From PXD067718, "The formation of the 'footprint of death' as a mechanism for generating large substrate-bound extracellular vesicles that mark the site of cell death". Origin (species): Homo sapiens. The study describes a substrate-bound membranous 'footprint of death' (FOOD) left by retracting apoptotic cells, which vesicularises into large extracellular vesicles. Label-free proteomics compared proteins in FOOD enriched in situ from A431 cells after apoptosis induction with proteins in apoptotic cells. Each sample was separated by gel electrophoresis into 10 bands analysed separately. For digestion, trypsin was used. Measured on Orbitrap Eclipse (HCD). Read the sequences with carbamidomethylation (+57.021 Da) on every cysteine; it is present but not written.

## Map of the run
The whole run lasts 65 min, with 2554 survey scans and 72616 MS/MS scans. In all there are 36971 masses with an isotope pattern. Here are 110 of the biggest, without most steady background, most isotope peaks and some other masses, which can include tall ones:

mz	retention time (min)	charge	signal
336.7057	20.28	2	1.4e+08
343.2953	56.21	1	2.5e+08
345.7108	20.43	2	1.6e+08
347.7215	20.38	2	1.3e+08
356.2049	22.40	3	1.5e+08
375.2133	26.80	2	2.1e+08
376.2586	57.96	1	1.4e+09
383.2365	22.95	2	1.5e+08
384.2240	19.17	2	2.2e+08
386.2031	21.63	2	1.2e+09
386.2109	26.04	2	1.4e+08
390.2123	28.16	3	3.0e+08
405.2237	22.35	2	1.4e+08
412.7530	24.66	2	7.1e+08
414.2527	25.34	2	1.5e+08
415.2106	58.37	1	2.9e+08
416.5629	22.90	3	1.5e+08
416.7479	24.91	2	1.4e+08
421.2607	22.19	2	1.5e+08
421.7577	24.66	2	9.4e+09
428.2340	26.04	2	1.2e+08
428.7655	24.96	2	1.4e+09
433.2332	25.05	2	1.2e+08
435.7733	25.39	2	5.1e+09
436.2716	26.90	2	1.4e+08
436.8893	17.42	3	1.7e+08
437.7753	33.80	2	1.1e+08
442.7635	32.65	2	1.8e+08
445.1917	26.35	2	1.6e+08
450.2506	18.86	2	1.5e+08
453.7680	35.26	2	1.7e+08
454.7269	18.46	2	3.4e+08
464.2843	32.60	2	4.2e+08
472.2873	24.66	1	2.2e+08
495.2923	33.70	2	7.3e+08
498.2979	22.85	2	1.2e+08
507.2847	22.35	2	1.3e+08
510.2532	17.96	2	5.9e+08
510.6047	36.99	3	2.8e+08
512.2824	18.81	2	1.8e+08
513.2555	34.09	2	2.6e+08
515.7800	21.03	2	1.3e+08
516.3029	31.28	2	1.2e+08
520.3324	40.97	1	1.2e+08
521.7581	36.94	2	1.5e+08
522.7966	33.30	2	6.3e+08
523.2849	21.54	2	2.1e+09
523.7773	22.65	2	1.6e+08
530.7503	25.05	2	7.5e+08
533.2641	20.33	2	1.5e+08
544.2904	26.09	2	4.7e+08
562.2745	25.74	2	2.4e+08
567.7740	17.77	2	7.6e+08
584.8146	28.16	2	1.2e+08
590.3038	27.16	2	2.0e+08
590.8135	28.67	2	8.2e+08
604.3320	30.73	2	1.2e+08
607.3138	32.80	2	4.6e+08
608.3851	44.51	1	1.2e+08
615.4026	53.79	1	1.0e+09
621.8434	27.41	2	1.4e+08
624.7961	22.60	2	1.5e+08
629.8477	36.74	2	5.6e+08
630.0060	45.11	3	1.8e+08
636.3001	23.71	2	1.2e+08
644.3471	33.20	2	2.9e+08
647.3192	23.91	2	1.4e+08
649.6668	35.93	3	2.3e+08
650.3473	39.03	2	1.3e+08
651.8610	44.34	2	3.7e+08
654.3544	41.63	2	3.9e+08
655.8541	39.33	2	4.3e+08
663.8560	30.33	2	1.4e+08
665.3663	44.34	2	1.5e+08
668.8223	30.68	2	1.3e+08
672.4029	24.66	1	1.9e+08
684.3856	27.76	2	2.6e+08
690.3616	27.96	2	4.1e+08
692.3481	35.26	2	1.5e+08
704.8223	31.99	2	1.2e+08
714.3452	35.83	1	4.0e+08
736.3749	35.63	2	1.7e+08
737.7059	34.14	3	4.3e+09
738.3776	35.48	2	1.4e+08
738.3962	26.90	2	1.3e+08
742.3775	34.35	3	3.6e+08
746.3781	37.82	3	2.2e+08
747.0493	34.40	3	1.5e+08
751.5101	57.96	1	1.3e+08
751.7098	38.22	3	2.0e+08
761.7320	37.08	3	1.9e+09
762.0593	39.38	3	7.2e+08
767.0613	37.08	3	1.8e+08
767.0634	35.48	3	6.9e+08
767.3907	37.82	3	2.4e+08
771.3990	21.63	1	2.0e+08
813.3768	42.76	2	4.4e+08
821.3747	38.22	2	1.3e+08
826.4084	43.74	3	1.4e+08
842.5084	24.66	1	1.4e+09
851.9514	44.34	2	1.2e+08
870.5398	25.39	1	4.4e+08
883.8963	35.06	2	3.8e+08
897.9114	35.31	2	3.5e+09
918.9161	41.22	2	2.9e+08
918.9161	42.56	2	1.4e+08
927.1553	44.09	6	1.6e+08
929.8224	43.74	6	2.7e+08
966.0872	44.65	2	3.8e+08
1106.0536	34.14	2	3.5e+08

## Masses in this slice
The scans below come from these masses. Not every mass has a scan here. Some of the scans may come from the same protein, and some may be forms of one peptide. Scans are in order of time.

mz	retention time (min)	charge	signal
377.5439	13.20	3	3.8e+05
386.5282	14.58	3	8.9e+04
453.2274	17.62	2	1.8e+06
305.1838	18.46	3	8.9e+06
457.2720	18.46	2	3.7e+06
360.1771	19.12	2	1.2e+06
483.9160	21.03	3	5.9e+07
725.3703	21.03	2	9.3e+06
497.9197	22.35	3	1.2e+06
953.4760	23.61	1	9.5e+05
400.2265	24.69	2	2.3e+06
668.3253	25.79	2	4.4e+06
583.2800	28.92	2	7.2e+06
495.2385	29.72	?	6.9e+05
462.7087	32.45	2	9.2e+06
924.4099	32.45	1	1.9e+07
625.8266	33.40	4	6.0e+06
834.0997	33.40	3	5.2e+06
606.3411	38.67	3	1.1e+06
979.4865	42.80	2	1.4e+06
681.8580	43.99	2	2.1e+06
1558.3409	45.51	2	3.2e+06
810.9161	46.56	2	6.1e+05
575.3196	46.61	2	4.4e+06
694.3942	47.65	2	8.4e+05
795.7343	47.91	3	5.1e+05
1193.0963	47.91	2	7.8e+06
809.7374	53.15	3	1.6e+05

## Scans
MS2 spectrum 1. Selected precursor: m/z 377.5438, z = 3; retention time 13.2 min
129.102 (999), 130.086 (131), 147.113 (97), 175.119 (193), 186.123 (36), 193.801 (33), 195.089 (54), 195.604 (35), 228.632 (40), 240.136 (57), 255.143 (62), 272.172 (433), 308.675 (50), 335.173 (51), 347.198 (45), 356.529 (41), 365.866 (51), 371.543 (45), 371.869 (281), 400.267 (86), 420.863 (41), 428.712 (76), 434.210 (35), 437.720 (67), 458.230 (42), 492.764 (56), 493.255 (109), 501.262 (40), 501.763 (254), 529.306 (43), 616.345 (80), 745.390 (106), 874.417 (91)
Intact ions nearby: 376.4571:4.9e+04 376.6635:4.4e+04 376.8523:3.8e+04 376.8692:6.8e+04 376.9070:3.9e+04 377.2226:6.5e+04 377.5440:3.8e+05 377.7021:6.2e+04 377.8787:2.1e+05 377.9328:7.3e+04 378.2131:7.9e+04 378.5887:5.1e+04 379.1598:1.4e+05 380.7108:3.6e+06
Fragment matches:
175.119,y1+ +R
272.172,y2+ +P
400.267,y3+ +K
529.306,y4+ +E
616.345,y5+ +S
308.675,y5++
745.390,y6+ +E
874.417,y7+ +E
437.720,y7++
501.763,y8++ +K
129.102,b2++ +KK
255.143,y2-NH3+
428.712,y7-H2O++
492.764,y8-H2O++
493.255,y8-NH3++
371.543,p-H2O+++
371.869,p-NH3+++
Peptide call: KKEESEKPR (99%)

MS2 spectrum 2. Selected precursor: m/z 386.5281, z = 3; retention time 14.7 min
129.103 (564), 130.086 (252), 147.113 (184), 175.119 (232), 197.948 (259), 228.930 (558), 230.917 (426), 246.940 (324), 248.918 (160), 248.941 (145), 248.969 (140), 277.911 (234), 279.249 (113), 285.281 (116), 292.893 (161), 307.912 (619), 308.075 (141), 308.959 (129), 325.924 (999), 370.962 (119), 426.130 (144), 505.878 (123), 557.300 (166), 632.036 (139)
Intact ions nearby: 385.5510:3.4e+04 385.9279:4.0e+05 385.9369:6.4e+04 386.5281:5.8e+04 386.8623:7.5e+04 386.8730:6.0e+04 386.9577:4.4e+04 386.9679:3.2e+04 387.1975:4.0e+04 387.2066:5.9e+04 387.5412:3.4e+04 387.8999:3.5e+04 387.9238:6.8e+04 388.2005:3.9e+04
Fragment matches: no ion series assigned
Peptide call: unassigned

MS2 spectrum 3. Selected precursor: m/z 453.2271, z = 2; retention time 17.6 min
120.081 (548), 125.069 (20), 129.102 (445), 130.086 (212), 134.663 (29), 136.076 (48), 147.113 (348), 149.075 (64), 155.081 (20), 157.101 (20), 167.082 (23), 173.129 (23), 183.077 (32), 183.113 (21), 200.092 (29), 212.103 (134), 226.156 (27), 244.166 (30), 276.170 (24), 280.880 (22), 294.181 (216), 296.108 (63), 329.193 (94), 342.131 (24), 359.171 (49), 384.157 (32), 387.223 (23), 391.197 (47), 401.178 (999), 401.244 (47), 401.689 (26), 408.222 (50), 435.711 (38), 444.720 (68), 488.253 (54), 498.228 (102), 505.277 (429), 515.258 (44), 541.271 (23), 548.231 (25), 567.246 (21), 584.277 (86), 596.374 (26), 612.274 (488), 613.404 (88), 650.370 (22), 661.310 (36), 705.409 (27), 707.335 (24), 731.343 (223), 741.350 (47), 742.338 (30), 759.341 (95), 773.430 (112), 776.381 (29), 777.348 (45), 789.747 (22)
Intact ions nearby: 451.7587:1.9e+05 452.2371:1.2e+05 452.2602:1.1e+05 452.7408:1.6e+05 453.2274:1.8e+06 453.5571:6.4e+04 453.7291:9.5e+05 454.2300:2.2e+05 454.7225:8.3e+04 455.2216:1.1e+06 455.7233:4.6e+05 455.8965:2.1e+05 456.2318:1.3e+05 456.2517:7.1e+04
Fragment matches:
147.113,y1+ +K
294.181,y2+ +F
408.222,y3+ +N
505.277,y4+ +P
707.335,y6+ +SD
401.178,b3+ +(+42.01)-RSD
498.228,b4+ +P
612.274,b5+ +N
759.341,b6+ +F
129.102,y1-H2O+
130.086,y1-NH3+
276.170,y2-H2O+
391.197,y3-NH3+
488.253,y4-NH3+
584.277,a5+
731.343,a6+
212.103,PN internal
359.171,PNF internal
120.081,imm. F
Peptide call: (+42.01)-RSDPNFK (90%)

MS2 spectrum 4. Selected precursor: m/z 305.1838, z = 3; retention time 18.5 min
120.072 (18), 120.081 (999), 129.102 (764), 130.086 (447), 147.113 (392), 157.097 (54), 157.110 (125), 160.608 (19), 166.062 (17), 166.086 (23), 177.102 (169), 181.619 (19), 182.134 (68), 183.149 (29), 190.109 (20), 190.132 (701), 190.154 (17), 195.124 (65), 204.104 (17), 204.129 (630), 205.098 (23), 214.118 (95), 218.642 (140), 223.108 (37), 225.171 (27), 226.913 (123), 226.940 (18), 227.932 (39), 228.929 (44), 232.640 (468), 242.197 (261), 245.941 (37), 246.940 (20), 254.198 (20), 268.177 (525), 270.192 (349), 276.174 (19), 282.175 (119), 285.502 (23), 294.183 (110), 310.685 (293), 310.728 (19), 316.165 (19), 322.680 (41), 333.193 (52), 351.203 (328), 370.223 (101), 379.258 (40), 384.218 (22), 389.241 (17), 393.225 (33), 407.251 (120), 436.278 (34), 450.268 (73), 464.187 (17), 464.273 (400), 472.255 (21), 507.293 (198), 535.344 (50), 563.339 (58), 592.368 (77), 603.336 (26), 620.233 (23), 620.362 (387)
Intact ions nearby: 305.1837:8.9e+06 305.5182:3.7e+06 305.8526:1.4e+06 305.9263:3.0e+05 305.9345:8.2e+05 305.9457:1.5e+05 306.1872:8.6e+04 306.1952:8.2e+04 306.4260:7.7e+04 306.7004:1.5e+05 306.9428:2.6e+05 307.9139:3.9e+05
Fragment matches:
147.113,y1+ +K
294.183,y2+ +F
351.203,y3+ +G
450.268,y4+ +V
507.293,y5+ +G
322.680,y6++ +H
270.192,b2+ +RI
407.251,b3+ +H
204.129,b3++
464.273,b4+ +G
232.640,b4++
563.339,b5+ +V
282.175,b5++
620.362,b6+ +G
310.685,b6++
384.218,b7++ +F
129.102,y1-H2O+
130.086,y1-NH3+
333.193,y3-H2O+
389.241,b3-H2O+
195.124,b3-H2O++
603.336,b6-NH3+
242.197,a2+
379.258,a3+
436.278,a4+
535.344,a5+
592.368,a6+
157.097,GV internal
177.102,GF-CO internal
205.098,GF internal
214.118,GVG internal
120.081,imm. F
Peptide call: RIHGVGFK (99%)

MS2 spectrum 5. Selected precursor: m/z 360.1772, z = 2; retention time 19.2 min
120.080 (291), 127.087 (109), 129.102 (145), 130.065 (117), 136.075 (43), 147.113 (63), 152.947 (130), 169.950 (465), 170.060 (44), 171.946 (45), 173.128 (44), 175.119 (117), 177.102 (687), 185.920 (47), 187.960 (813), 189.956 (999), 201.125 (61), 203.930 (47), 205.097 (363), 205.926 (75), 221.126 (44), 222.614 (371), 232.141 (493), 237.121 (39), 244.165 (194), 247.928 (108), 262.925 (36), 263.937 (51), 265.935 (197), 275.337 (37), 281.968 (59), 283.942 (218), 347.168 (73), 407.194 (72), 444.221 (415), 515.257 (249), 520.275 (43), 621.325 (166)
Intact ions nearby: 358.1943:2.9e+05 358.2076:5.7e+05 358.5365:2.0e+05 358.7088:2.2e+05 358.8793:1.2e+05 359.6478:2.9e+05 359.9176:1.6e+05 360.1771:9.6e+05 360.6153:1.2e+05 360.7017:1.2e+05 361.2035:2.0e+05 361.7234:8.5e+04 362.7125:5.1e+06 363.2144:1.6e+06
Fragment matches:
175.119,y1+ +R
232.141,y2+ +G
347.168,y3+ +D
444.221,y4+ +P
222.614,y4++
515.257,y5+ +A
205.097,b2+ +GF
177.102,a2+
120.080,imm. F
Peptide call: GFAPDGR (99%)

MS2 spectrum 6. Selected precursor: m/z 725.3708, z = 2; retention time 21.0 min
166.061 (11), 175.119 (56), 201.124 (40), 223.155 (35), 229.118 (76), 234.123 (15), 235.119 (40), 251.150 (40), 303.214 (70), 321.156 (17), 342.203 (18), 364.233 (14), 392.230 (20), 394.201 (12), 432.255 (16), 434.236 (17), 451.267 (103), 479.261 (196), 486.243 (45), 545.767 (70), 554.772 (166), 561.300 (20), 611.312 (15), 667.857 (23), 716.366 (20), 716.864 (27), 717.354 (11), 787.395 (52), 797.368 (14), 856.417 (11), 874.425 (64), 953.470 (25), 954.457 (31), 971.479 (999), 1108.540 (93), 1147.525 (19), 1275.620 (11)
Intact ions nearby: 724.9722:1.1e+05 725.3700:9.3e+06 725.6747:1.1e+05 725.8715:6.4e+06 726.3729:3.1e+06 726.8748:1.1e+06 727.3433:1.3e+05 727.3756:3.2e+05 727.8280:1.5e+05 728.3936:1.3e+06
Fragment matches:
175.119,y1+ +R
303.214,y2+ +K
432.255,y3+ +E
561.300,y4+ +E
787.395,y6+ +PE
394.201,y6++
874.425,y7+ +S
971.479,y8+ +P
486.243,y8++
1108.540,y9+ +H
554.772,y9++
611.312,y10++ +L
667.857,y11++ +L
229.118,b2+ +DL
342.203,b3+ +L
479.261,b4+ +H
1147.525,b10+
1275.620,b11+ +K
856.417,y7-H2O+
953.470,y8-H2O+
954.457,y8-NH3+
545.767,y9-H2O++
201.124,a2+
451.267,a4+
716.366,p-H2O++
716.864,p-NH3++
223.155,LH-CO internal
235.119,HP internal
251.150,LH internal
364.233,LLH internal
Peptide call: DLLHPSPEEEKR (99%)

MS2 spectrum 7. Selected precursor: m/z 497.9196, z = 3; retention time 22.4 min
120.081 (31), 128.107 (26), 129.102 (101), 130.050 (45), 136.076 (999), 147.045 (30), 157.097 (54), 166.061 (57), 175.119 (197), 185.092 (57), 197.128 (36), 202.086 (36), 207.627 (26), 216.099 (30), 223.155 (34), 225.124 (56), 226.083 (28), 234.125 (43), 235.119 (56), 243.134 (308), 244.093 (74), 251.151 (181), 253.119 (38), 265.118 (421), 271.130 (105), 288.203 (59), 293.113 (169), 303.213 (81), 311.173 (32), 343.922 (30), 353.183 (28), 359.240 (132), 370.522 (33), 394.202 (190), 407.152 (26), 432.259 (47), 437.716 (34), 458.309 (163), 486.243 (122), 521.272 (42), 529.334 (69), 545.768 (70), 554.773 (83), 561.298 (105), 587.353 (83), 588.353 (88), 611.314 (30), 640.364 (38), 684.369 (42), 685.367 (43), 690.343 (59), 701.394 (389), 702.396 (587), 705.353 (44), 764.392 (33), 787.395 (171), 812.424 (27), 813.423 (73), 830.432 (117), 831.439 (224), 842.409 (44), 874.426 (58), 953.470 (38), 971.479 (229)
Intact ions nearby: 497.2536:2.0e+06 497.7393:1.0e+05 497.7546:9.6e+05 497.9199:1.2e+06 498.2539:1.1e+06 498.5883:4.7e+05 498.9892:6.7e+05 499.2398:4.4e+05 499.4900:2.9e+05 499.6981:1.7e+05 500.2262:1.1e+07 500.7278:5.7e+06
Relative to scan 6, this peptide measures about 42.01 Da heavier. Recurring here: scan 6's y4+, y6+, y6++, y7+, y8+, y8++, y9++ and y10++. Moved by the same mass: that scan's b2+ to 271.130, b4+ to 521.272.
Fragment matches:
175.119,y1+ +R
303.213,y2+ +K
432.259,y3+ +E
561.298,y4+ +E
690.343,y5+ +E
787.395,y6+ +P
394.202,y6++
874.426,y7+ +S
437.716,y7++
971.479,y8+ +P
486.243,y8++
554.773,y9++ +H
611.314,y10++ +L
271.130,b2+ +(+42.01)-DL
521.272,b4+ +LH
705.353,b6+ +PS
353.183,b6++
207.627,y3-H2O++
953.470,y8-H2O+
545.768,y9-H2O++
253.119,b2-H2O+
130.050,a1+
243.134,a2+
Peptide call: (+42.01)-DLLHPSPEEEKR (75%)

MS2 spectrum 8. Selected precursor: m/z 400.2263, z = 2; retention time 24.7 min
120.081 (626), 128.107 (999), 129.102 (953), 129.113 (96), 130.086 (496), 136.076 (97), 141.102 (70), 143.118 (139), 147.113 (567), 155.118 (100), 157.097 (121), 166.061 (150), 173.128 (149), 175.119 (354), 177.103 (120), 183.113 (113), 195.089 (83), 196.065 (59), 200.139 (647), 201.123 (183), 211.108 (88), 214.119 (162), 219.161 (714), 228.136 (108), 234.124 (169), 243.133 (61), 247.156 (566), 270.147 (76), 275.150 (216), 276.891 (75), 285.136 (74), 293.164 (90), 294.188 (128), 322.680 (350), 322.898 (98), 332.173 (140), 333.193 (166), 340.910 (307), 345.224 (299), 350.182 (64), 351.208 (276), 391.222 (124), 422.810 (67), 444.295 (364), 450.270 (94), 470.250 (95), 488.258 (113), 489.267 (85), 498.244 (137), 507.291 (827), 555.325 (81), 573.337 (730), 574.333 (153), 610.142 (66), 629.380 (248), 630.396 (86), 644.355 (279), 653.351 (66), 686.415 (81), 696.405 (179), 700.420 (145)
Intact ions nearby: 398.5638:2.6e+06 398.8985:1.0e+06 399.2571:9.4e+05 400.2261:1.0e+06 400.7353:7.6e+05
Compared with scan 4, the neutral mass is about 114.09 Da lighter. Shared peaks include scan 4's y1+, y3+, y4+, y5+ and y6++. Moved by the same mass: that scan's b3+ to 293.164 (b2+ here), b4+ to 350.182 (b3+ here).
Fragment matches:
147.113,y1+ +K
351.208,y3+ +GF
450.270,y4+ +V
507.291,y5+ +G
644.355,y6+ +H
322.680,y6++
293.164,b2+ +(+42.01)-IH
350.182,b3+ +G
653.351,b6+ +VGF
129.102,y1-H2O+
130.086,y1-NH3+
333.193,y3-H2O+
275.150,b2-H2O+
332.173,b3-H2O+
488.258,b5-H2O+
128.107,a1+
391.222,p-H2O++
214.119,GVG internal
120.081,imm. F
Peptide call: (+42.01)-IHGVGFK (90%)

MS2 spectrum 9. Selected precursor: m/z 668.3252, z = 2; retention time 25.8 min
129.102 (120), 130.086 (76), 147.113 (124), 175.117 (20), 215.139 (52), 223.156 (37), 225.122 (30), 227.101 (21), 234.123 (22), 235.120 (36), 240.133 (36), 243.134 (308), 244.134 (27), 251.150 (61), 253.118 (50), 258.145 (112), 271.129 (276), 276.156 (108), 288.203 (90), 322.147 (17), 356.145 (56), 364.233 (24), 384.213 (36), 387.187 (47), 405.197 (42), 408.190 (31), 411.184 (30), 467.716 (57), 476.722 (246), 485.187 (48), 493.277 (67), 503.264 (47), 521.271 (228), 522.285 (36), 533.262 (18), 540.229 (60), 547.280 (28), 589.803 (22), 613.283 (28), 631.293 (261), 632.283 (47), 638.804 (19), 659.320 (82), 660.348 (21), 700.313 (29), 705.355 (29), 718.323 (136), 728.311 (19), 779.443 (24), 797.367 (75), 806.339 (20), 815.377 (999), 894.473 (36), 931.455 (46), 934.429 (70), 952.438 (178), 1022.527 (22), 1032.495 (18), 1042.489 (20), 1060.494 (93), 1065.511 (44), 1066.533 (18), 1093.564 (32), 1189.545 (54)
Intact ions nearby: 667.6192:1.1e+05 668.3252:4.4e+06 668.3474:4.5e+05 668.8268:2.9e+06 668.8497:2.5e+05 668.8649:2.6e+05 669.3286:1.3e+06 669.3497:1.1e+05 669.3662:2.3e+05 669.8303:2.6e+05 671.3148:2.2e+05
Fragment matches:
147.113,y1+ +K
276.156,y2+ +E
405.197,y3+ +E
631.293,y5+ +PE
718.323,y6+ +S
815.377,y7+ +P
408.190,y7++
952.438,y8+ +H
476.722,y8++
1065.511,y9+ +L
533.262,y9++
589.803,y10++ +L
271.129,b2+ +(+42.01)-DL
384.213,b3+ +L
521.271,b4+ +H
705.355,b6+ +PS
931.455,b8+ +PE
1060.494,b9+ +E
1189.545,b10+ +E
129.102,y1-H2O+
130.086,y1-NH3+
258.145,y2-H2O+
387.187,y3-H2O+
613.283,y5-H2O+
700.313,y6-H2O+
797.367,y7-H2O+
934.429,y8-H2O+
467.716,y8-H2O++
253.118,b2-H2O+
503.264,b4-H2O+
1042.489,b9-H2O+
243.134,a2+
493.277,a4+
1032.495,a9+
659.320,p-H2O++
223.156,LH-CO internal
227.101,PE internal
235.120,HP internal
251.150,LH internal
356.145,PEE internal
364.233,LLH internal
411.184,PSPE internal
485.187,PEEE internal
540.229,PSPEE internal
Peptide call: (+42.01)-DLLHPSPEEEK (85%)

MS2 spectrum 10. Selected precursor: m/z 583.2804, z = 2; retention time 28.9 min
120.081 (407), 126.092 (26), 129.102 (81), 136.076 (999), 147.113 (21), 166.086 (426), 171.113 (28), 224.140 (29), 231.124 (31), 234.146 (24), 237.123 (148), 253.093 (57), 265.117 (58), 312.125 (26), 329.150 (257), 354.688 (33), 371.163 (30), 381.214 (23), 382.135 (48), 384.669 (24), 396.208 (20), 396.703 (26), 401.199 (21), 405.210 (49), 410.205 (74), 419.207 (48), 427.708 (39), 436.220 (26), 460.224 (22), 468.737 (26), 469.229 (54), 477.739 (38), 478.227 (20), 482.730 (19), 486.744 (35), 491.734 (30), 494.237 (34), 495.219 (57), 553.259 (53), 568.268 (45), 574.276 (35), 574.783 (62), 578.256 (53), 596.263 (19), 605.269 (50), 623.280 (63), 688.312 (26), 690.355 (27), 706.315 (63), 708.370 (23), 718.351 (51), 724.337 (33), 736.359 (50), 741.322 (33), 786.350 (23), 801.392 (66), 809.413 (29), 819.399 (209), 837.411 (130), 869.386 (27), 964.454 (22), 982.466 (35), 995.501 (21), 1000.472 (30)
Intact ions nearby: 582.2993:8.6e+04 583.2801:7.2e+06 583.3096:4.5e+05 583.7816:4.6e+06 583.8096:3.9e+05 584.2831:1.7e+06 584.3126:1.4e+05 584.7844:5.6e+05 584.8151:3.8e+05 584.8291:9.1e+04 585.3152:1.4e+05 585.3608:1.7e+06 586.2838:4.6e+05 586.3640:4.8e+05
Fragment matches:
166.086,y1+ +F
329.150,y2+ +Y
494.237,b4+
623.280,b5+ +E
736.359,b6+ +L
837.411,b7+ +T
419.207,b7++
1000.472,b8+ +Y
224.140,b2-H2O+
605.269,b5-H2O+
718.351,b6-H2O+
819.399,b7-H2O+
410.205,b7-H2O++
982.466,b8-H2O+
491.734,b8-H2O++
708.370,a6+
809.413,a7+
574.276,p-H2O++
237.123,TY-CO internal
253.093,HD internal
265.117,TY internal
382.135,HDE internal
495.219,HDEL internal
120.081,imm. F
136.076,imm. Y
Peptide call: (+42.01)-AKHDELTYF (55%); AK(+42.01)HDELTYF (15%)

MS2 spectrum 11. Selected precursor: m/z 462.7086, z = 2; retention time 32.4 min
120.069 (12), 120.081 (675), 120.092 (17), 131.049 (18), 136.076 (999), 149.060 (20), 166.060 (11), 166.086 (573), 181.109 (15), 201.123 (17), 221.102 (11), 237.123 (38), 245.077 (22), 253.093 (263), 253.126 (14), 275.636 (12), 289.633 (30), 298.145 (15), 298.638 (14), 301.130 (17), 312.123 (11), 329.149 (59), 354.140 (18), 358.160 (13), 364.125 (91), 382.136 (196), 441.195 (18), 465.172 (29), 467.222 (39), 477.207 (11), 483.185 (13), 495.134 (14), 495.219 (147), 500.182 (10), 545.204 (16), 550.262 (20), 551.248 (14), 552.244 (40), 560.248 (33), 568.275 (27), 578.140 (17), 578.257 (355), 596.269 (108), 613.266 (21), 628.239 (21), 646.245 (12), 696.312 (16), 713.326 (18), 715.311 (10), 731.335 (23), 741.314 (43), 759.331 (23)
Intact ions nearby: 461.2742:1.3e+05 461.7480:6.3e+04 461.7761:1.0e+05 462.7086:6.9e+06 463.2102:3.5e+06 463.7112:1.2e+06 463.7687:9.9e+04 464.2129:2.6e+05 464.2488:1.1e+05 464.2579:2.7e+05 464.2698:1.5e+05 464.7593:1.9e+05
Fragment matches:
166.086,y1+ +F
329.149,y2+ +Y
253.093,b2+ +HD
382.136,b3+ +E
495.219,b4+ +L
596.269,b5+ +T
298.638,b5++
759.331,b6+ +Y
364.125,b3-H2O+
477.207,b4-H2O+
578.257,b5-H2O+
289.633,b5-H2O++
741.314,b6-H2O+
354.140,a3+
467.222,a4+
568.275,a5+
731.335,a6+
245.077,DE internal
358.160,DEL internal
120.081,imm. F
136.076,imm. Y
Peptide call: HDELTYF (99%)

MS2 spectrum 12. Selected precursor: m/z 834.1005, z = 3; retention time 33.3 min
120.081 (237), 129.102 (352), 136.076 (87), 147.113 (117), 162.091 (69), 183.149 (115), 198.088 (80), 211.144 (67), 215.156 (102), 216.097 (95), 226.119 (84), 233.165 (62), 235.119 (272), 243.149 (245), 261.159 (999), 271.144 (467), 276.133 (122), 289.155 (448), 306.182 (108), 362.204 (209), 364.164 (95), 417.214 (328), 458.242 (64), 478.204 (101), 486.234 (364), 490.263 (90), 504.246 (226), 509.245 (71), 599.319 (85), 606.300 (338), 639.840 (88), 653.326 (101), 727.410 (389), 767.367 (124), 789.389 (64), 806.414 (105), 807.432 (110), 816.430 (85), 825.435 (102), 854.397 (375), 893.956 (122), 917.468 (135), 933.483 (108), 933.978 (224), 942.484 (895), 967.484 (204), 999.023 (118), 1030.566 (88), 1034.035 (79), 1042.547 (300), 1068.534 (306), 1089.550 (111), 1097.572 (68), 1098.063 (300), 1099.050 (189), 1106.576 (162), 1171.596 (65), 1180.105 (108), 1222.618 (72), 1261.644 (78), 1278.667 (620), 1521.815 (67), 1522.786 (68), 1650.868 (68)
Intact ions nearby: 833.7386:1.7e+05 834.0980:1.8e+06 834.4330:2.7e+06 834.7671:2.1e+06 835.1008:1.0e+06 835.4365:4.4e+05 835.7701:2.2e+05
Fragment matches:
147.113,y1+ +K
261.159,y2+ +N
362.204,y3+ +T
490.263,y4+ +Q
653.326,y5+ +Y
767.367,y6+ +N
854.397,y7+ +S
967.484,y8+ +L
1068.534,y9+ +T
1278.667,y11+ +PL
639.840,y11++
825.435,y14++ +ENK
893.956,y15++ +H
942.484,y16++ +P
999.023,y17++ +L
1042.547,y18++ +S
1106.576,y19++ +Q
1180.105,y20++ +F
289.155,b2+ +(+42.01)-VF
417.214,b3+ +Q
504.246,b4+ +S
1222.618,b10+
129.102,y1-H2O+
1261.644,y11-NH3+
816.430,y14-H2O++
933.483,y16-H2O++
933.978,y16-NH3++
1034.035,y18-NH3++
1097.572,y19-H2O++
1098.063,y19-NH3++
1171.596,y20-NH3++
271.144,b2-H2O+
486.234,b4-H2O+
599.319,b5-H2O+
183.149,LP-CO internal
198.088,QS-H2O internal
211.144,LP internal
216.097,QS internal
235.119,PH internal
276.133,FQ internal
364.164,PHE internal
478.204,PHEN internal
509.245,HENK internal
606.300,PHENK internal
120.081,imm. F
136.076,imm. Y
Peptide call: (+42.01)-VFQSLPHENKPLTLSNYQTNK (85%)

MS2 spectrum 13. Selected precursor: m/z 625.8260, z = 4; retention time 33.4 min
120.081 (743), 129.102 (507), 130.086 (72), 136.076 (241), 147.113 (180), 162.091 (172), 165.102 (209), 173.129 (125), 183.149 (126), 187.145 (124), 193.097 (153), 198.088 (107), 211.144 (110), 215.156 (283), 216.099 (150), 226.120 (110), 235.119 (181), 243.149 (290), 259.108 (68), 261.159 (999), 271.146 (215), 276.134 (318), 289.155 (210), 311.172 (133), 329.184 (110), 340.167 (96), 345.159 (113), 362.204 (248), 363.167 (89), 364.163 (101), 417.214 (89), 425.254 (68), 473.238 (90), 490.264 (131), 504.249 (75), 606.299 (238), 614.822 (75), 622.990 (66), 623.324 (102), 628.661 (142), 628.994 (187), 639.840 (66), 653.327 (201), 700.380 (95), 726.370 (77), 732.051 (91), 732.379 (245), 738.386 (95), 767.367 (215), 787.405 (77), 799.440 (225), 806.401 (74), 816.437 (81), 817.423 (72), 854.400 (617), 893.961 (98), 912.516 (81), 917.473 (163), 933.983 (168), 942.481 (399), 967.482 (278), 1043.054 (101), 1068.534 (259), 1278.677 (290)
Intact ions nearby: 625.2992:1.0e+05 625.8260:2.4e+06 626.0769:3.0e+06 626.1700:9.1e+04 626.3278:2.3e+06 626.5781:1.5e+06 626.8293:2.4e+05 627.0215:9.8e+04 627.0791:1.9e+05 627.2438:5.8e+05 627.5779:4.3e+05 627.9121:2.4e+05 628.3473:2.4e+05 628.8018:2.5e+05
The same neutral mass as scan 12, at another charge and at about the same time. The peaks in common include that scan's y6+, y7+, y8+, y9+, y11+, y11++, y15++ and y16++.
Fragment matches:
147.113,y1+ +K
261.159,y2+ +N
362.204,y3+ +T
490.264,y4+ +Q
653.327,y5+ +Y
767.367,y6+ +N
854.400,y7+ +S
967.482,y8+ +L
1068.534,y9+ +T
1278.677,y11+ +PL
639.840,y11++
893.961,y15++
942.481,y16++ +P
628.661,y16+++
289.155,b2+ +(+42.01)-VF
417.214,b3+ +Q
504.249,b4+ +S
129.102,y1-H2O+
130.086,y1-NH3+
473.238,y4-NH3+
933.983,y16-NH3++
271.146,b2-H2O+
183.149,LP-CO internal
198.088,QS-H2O internal
211.144,LP internal
216.099,QS internal
235.119,PH internal
276.134,FQ internal
311.172,QSL-H2O internal
329.184,QSL internal
345.159,FQS-H2O internal
363.167,FQS internal
364.163,PHE internal
606.299,PHENK internal
120.081,imm. F
136.076,imm. Y
628.994,y16+++ iso1
Peptide call: (+42.01)-VFQSLPHENKPLTLSNYQTNK (85%)

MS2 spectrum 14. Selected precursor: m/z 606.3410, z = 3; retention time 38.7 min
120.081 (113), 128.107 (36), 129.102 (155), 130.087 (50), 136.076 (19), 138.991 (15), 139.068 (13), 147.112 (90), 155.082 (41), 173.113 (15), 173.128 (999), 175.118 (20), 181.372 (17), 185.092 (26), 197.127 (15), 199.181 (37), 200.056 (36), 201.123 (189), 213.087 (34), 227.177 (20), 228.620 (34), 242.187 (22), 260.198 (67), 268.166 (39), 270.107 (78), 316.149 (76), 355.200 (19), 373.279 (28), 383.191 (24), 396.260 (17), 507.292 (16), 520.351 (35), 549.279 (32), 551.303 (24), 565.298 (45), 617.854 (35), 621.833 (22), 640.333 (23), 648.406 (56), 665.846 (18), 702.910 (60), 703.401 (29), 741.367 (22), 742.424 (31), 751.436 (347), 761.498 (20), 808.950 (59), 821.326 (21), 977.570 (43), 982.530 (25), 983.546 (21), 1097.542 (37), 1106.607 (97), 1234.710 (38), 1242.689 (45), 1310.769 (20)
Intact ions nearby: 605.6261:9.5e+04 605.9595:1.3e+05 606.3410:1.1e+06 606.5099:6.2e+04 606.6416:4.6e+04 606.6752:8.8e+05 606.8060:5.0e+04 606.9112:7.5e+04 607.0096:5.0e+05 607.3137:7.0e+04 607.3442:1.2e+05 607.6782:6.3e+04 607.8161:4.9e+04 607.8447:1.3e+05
Fragment matches:
147.112,y1+ +K
260.198,y2+ +I
373.279,y3+ +L
520.351,y4+ +F
648.406,y5+ +Q
761.498,y6+ +L
977.570,y8+ +DT
1106.607,y9+ +E
1234.710,y10+ +K
617.854,y10++
702.910,y12++ +GL
751.436,y13++ +P
808.950,y14++ +D
201.123,b2+ +SI
316.149,b3+ +D
129.102,y1-H2O+
130.087,y1-NH3+
242.187,y2-H2O+
742.424,y13-H2O++
565.298,b6-H2O+
640.333,b12-H2O++
173.128,a2+
155.082,PG internal
185.092,DP-CO internal
199.181,LI-CO internal
213.087,DP internal
227.177,LI internal
268.166,PGL internal
270.107,DPG internal
383.191,IDPG internal
396.260,PGLK internal
120.081,imm. F
Peptide call: SIDPGLKEDTLQFLIK (99%)

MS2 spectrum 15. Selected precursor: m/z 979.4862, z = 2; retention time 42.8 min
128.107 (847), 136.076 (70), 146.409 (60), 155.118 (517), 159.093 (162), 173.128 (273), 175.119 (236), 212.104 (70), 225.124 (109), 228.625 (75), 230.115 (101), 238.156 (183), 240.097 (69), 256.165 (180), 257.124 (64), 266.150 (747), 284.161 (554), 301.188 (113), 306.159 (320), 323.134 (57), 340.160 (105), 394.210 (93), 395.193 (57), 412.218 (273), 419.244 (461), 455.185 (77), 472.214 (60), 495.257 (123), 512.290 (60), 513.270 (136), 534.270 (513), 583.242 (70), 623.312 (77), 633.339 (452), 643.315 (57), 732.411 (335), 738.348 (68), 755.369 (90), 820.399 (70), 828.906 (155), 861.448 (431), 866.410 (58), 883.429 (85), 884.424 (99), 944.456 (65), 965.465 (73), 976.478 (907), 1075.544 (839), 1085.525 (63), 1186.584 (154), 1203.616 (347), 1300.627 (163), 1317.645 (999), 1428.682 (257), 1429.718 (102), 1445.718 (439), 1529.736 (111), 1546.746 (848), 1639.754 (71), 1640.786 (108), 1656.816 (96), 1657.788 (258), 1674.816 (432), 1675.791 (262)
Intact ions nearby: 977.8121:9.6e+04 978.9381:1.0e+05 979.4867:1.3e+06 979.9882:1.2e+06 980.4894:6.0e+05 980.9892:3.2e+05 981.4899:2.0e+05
Fragment matches: no ion series assigned
Peptide call: unidentified

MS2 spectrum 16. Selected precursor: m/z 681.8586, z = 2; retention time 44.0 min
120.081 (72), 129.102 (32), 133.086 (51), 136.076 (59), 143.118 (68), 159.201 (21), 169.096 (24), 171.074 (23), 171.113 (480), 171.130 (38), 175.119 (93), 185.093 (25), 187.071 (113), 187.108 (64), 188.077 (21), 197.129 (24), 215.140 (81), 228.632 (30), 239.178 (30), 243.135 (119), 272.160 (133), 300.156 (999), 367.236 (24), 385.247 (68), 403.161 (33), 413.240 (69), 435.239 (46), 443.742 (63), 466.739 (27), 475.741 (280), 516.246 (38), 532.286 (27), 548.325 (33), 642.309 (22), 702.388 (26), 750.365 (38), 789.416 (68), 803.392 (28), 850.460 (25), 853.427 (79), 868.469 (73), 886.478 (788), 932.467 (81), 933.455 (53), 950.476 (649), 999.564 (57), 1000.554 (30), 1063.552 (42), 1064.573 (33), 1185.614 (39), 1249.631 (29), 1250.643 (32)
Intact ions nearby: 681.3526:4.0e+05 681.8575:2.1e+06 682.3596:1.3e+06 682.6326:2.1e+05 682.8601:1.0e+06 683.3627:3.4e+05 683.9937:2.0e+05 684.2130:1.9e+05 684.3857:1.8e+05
Fragment matches: no ion series assigned
Peptide call: no peptide assigned

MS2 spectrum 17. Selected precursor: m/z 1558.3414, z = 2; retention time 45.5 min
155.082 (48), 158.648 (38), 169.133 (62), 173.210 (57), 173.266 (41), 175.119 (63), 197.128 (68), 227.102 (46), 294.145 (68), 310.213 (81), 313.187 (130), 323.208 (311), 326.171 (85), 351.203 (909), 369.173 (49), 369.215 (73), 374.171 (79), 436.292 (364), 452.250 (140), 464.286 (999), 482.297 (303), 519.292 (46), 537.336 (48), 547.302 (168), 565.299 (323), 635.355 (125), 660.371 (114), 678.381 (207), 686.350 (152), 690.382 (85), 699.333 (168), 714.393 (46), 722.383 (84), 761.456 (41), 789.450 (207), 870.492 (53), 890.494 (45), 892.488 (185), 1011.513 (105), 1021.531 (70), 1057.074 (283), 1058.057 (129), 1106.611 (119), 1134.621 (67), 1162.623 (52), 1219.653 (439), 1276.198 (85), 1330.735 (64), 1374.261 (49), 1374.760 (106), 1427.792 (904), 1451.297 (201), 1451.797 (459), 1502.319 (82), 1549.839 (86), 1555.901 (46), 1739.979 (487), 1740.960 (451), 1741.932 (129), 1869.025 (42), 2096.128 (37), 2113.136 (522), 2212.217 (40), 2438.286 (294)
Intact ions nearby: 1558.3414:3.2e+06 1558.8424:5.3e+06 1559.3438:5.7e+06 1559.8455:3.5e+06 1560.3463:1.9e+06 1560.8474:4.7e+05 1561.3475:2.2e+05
Fragment matches:
175.119,y1+ +R
635.355,y5+
722.383,y6+ +S
892.488,y8+ +GL
1021.531,y9+ +E
1134.621,y10+ +I
1330.735,y12+ +PV
1427.792,y13+ +P
1555.901,y14+ +K
1739.979,y16+ +PS
870.492,y16++
1869.025,y17+ +E
2113.136,y19+ +PF
1057.074,y19++
2212.217,y20+ +V
1106.611,y20++
2438.286,y22+ +PE
1219.653,y22++
1276.198,y23++ +I
1374.261,y25++ +PV
1451.297,y27++ +PG
369.173,b4+
565.299,b6+ +PV
678.381,b7+ +I
2096.128,y19-NH3+
1162.623,y21-NH3++
294.145,b3-H2O+
660.371,b7-H2O+
1549.839,p-NH3++
155.082,PG internal
169.133,PV-CO internal
197.128,PV internal
227.102,PE internal
310.213,PVI internal
313.187,PSK internal
323.208,KPP internal
326.171,PEV internal
351.203,PGPV internal
374.171,PFE internal
464.286,PGPVI internal
686.350,PFEPSK internal
699.333,PEVPFE internal
1374.760,y25++ iso1
1451.797,y27++ iso1
Peptide call: (+42.01)-ATPGPVIPEVPFEPSKPPVIEGLSPTVYR (99%)

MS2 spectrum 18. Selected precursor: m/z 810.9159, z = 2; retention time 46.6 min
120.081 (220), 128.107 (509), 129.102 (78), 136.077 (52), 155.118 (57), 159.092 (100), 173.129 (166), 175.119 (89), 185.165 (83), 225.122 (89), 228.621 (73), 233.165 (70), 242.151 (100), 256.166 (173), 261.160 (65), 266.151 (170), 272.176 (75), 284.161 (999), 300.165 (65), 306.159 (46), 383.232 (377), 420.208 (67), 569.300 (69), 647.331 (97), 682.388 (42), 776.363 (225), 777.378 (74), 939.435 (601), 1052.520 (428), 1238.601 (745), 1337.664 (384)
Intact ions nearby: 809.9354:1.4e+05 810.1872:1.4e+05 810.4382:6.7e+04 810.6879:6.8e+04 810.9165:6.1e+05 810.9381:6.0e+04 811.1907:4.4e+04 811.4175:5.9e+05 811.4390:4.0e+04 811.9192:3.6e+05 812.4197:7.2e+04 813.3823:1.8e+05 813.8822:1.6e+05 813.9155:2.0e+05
Fragment matches:
175.119,y1+ +R
306.159,y2+ +M
420.208,y3+ +N
647.331,y5+ +QV
776.363,y6+ +E
939.435,y7+ +Y
1052.520,y8+ +L
1238.601,y9+ +W
1337.664,y10+ +V
284.161,b2+ +(+42.01)-IQ
383.232,b3+ +V
569.300,b4+ +W
682.388,b5+ +L
266.151,b2-H2O+
128.107,a1+
256.166,a2+
136.077,imm. Y
159.092,imm. W
Peptide call: (+42.01)-IQVWLYEQVNMR (85%)

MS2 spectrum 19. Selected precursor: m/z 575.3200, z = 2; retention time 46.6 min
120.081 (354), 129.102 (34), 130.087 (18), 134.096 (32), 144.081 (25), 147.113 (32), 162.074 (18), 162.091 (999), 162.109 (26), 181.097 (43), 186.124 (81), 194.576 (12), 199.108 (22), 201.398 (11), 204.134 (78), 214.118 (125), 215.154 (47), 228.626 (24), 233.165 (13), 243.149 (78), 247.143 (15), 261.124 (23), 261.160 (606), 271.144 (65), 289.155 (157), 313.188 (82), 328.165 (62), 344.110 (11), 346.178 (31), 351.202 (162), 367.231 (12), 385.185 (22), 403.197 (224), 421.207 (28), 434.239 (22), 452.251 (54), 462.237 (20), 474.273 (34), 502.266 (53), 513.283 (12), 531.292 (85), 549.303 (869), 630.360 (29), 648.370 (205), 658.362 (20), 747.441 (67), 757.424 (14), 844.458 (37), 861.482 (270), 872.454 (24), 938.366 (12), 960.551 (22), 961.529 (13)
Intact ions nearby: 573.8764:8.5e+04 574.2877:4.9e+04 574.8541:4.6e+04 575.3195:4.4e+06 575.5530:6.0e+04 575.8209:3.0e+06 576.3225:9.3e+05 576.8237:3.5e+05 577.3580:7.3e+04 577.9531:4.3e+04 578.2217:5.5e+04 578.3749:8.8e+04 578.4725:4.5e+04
Fragment matches:
147.113,y1+ +K
204.134,y2+ +G
351.202,y3+ +F
452.251,y4+ +T
549.303,y5+ +P
648.370,y6+ +V
747.441,y7+ +V
861.482,y8+ +N
960.551,y9+ +V
289.155,b2+ +(+42.01)-FV
403.197,b3+ +N
502.266,b4+ +V
129.102,y1-H2O+
130.087,y1-NH3+
186.124,y2-H2O+
434.239,y4-H2O+
531.292,y5-H2O+
630.360,y6-H2O+
844.458,y8-NH3+
271.144,b2-H2O+
385.185,b3-H2O+
162.091,a1+
261.160,a2+
474.273,a4+
181.097,PT-H2O internal
199.108,PT internal
214.118,VN internal
313.188,VNV internal
328.165,PTF-H2O internal
346.178,PTF internal
120.081,imm. F
Peptide call: (+42.01)-FVNVVPTFGK (85%)

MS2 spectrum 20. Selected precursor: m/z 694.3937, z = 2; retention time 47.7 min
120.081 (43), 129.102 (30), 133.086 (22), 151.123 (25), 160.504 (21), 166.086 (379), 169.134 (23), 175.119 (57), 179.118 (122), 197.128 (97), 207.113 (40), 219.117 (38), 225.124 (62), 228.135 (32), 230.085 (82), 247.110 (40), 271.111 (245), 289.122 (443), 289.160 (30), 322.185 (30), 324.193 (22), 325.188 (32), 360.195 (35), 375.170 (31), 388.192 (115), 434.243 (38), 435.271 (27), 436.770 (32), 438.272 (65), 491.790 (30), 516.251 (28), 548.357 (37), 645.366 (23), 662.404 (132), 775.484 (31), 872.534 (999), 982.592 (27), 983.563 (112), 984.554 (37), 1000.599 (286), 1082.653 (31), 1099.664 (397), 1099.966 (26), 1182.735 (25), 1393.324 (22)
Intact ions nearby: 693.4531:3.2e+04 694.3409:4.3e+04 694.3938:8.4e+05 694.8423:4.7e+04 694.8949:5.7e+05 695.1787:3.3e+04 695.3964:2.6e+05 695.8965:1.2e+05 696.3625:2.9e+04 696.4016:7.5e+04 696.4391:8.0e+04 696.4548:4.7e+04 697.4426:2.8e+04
Fragment matches:
175.119,y1+ +R
322.185,y2+ +F
435.271,y3+ +I
548.357,y4+ +L
662.404,y5+ +N
775.484,y6+ +I
872.534,y7+ +P
436.770,y7++
1000.599,y8+ +Q
1099.664,y9+ +V
289.122,b2+ +(+42.01)-VM(+15.99)
388.192,b3+ +V
516.251,b4+ +Q
645.366,y5-NH3+
983.563,y8-NH3+
1082.653,y9-NH3+
225.124,b2-CH4SO+
271.111,b2-H2O+
324.193,b3-CH4SO+
360.195,a3+
219.117,M(+15.99)V-CO internal
228.135,VQ internal
247.110,M(+15.99)V internal
325.188,VQP internal
375.170,M(+15.99)VQ internal
438.272,VQPI internal
120.081,imm. F
Peptide call: (+42.01)-VM(+15.99)VQPINLIFR (85%)

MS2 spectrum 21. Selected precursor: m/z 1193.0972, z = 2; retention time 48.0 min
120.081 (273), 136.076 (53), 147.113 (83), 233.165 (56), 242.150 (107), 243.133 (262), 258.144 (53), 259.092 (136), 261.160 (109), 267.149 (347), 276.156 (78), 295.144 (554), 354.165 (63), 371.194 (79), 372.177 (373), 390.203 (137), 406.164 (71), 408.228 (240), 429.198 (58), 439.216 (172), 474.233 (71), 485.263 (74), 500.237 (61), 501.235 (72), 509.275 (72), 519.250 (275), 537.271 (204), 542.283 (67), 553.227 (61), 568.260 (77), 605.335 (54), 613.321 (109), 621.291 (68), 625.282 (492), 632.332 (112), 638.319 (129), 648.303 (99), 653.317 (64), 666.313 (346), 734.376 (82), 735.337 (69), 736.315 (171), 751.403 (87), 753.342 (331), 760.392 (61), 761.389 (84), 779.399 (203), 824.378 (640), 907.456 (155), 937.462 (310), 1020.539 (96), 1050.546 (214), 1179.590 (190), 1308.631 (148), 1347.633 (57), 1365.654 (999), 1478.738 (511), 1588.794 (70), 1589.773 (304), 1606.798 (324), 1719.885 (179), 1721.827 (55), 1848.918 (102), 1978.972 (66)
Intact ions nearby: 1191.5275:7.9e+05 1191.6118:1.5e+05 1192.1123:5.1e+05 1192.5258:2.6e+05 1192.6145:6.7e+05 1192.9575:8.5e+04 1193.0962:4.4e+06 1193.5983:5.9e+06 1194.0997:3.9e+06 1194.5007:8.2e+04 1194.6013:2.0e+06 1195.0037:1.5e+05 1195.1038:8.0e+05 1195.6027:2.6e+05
Fragment matches:
147.113,y1+ +K
276.156,y2+ +E
439.216,y3+ +Y
568.260,y4+ +E
625.282,y5+ +G
753.342,y6+ +Q
824.378,y7+ +A
937.462,y8+ +L
1050.546,y9+ +L
1179.590,y10+ +E
1308.631,y11+ +E
1365.654,y12+ +G
1478.738,y13+ +L
1606.798,y14+ +Q
1719.885,y15+ +I
1848.918,y16+ +E
295.144,b2+ +FF
408.228,b3+ +L
537.271,b4+ +E
666.313,b5+ +E
779.399,b6+ +I
907.456,b7+ +Q
1020.539,b8+ +L
258.144,y2-H2O+
735.337,y6-H2O+
736.315,y6-NH3+
1347.633,y12-H2O+
1588.794,y14-H2O+
1589.773,y14-NH3+
648.303,b5-H2O+
761.389,b6-H2O+
267.149,a2+
509.275,a4+
638.319,a5+
751.403,a6+
233.165,FL-CO internal
242.150,IQ internal
243.133,LE internal
259.092,EE internal
261.160,FL internal
354.165,LEE-H2O internal
371.194,EIQ internal
372.177,LEE internal
390.203,FLE internal
429.198,LGEE internal
485.263,LEEI internal
500.237,EEIQ internal
120.081,imm. F
136.076,imm. Y
Peptide call: FFLEEIQLGEELLAQGEYEK (99%)

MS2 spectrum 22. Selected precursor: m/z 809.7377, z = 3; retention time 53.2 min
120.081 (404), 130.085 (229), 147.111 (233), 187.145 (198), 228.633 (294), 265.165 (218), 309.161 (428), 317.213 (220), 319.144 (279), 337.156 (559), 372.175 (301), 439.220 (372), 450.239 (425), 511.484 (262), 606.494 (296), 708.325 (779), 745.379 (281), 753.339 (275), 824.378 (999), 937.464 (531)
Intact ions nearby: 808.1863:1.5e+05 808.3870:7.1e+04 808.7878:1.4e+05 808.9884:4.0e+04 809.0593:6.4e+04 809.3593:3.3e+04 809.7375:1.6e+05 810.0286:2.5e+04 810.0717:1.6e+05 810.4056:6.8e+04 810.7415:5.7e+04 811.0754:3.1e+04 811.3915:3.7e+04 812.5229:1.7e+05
Fragment matches:
147.111,y1+ +K
439.220,y3+ +YE
753.339,y6+ +QGE
824.378,y7+ +A
937.464,y8+ +L
337.156,b2+ +(+42.01)-FF
450.239,b3+ +L
708.325,b5+ +EE
130.085,y1-NH3+
319.144,b2-H2O+
309.161,a2+
372.175,LEE internal
120.081,imm. F
Peptide call: (+42.01)-FFLEEIQLGEELLAQGEYEK (40%)

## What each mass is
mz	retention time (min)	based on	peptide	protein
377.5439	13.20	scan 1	KKEESEKPR	CBX1
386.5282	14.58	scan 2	unknown	-
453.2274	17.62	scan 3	(+42.01)-RSDPNFK	TOMM20
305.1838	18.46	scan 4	RIHGVGFK	RPL31
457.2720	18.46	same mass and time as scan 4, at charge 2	RIHGVGFK	RPL31
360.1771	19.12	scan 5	GFAPDGR	GEMIN7
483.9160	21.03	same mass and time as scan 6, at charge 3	DLLHPSPEEEKR	RPS27
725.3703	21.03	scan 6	DLLHPSPEEEKR	RPS27
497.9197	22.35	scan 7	(+42.01)-DLLHPSPEEEKR (uncertain)	RPS27, if the peptide is right
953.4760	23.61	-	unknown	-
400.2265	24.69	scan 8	(+42.01)-IHGVGFK	RPL31
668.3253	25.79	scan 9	(+42.01)-DLLHPSPEEEK	RPS27
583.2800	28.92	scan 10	(+42.01)-AKHDELTYF (uncertain)	CSTB, if the peptide is right
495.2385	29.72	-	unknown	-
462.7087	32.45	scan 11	HDELTYF	CSTB
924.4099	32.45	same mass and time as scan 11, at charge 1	HDELTYF	CSTB
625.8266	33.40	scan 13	(+42.01)-VFQSLPHENKPLTLSNYQTNK	CSTB
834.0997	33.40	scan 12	(+42.01)-VFQSLPHENKPLTLSNYQTNK	CSTB
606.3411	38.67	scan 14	SIDPGLKEDTLQFLIK	NCAPD2
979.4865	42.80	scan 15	unknown	-
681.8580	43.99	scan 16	unknown	-
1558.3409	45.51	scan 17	(+42.01)-ATPGPVIPEVPFEPSKPPVIEGLSPTVYR	HIGD2A
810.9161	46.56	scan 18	(+42.01)-IQVWLYEQVNMR	SNRPE
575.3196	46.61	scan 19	(+42.01)-FVNVVPTFGK	FAU
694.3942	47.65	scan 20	(+42.01)-VM(+15.99)VQPINLIFR	SNRPE
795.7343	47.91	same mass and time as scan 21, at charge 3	FFLEEIQLGEELLAQGEYEK	TOMM20
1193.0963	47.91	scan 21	FFLEEIQLGEELLAQGEYEK	TOMM20
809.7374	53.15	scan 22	(+42.01)-FFLEEIQLGEELLAQGEYEK (only a guess)	TOMM20, if the peptide is right

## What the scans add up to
- Scans 3 and 21: 2 peptides of Mitochondrial import receptor subunit TOM20 homolog (TOMM20, Q15388). These scans cover residues 29-35 and 69-88 of its 145 residues. Scan 22 may belong here too.
- Scans 4 and 8: 2 peptides of Large ribosomal subunit protein eL31 (RPL31, P62899). These scans cover residues 32-39 of its 125 residues.
- Scans 6 and 9: 2 peptides of Small ribosomal subunit protein eS27 (RPS27, P42677). These scans cover residues 6-17 of its 84 residues. Scan 7 may belong here too.
- Scans 11, 12 and 13: 2 peptides of Cystatin-B (CSTB, P04080). These scans cover residues 69-89 and 92-98 of its 98 residues. Scan 10 may belong here too.
- Scans 18 and 20: 2 peptides of Small nuclear ribonucleoprotein E (SNRPE, P62304). These scans cover residues 13-23 and 31-42 of its 92 residues.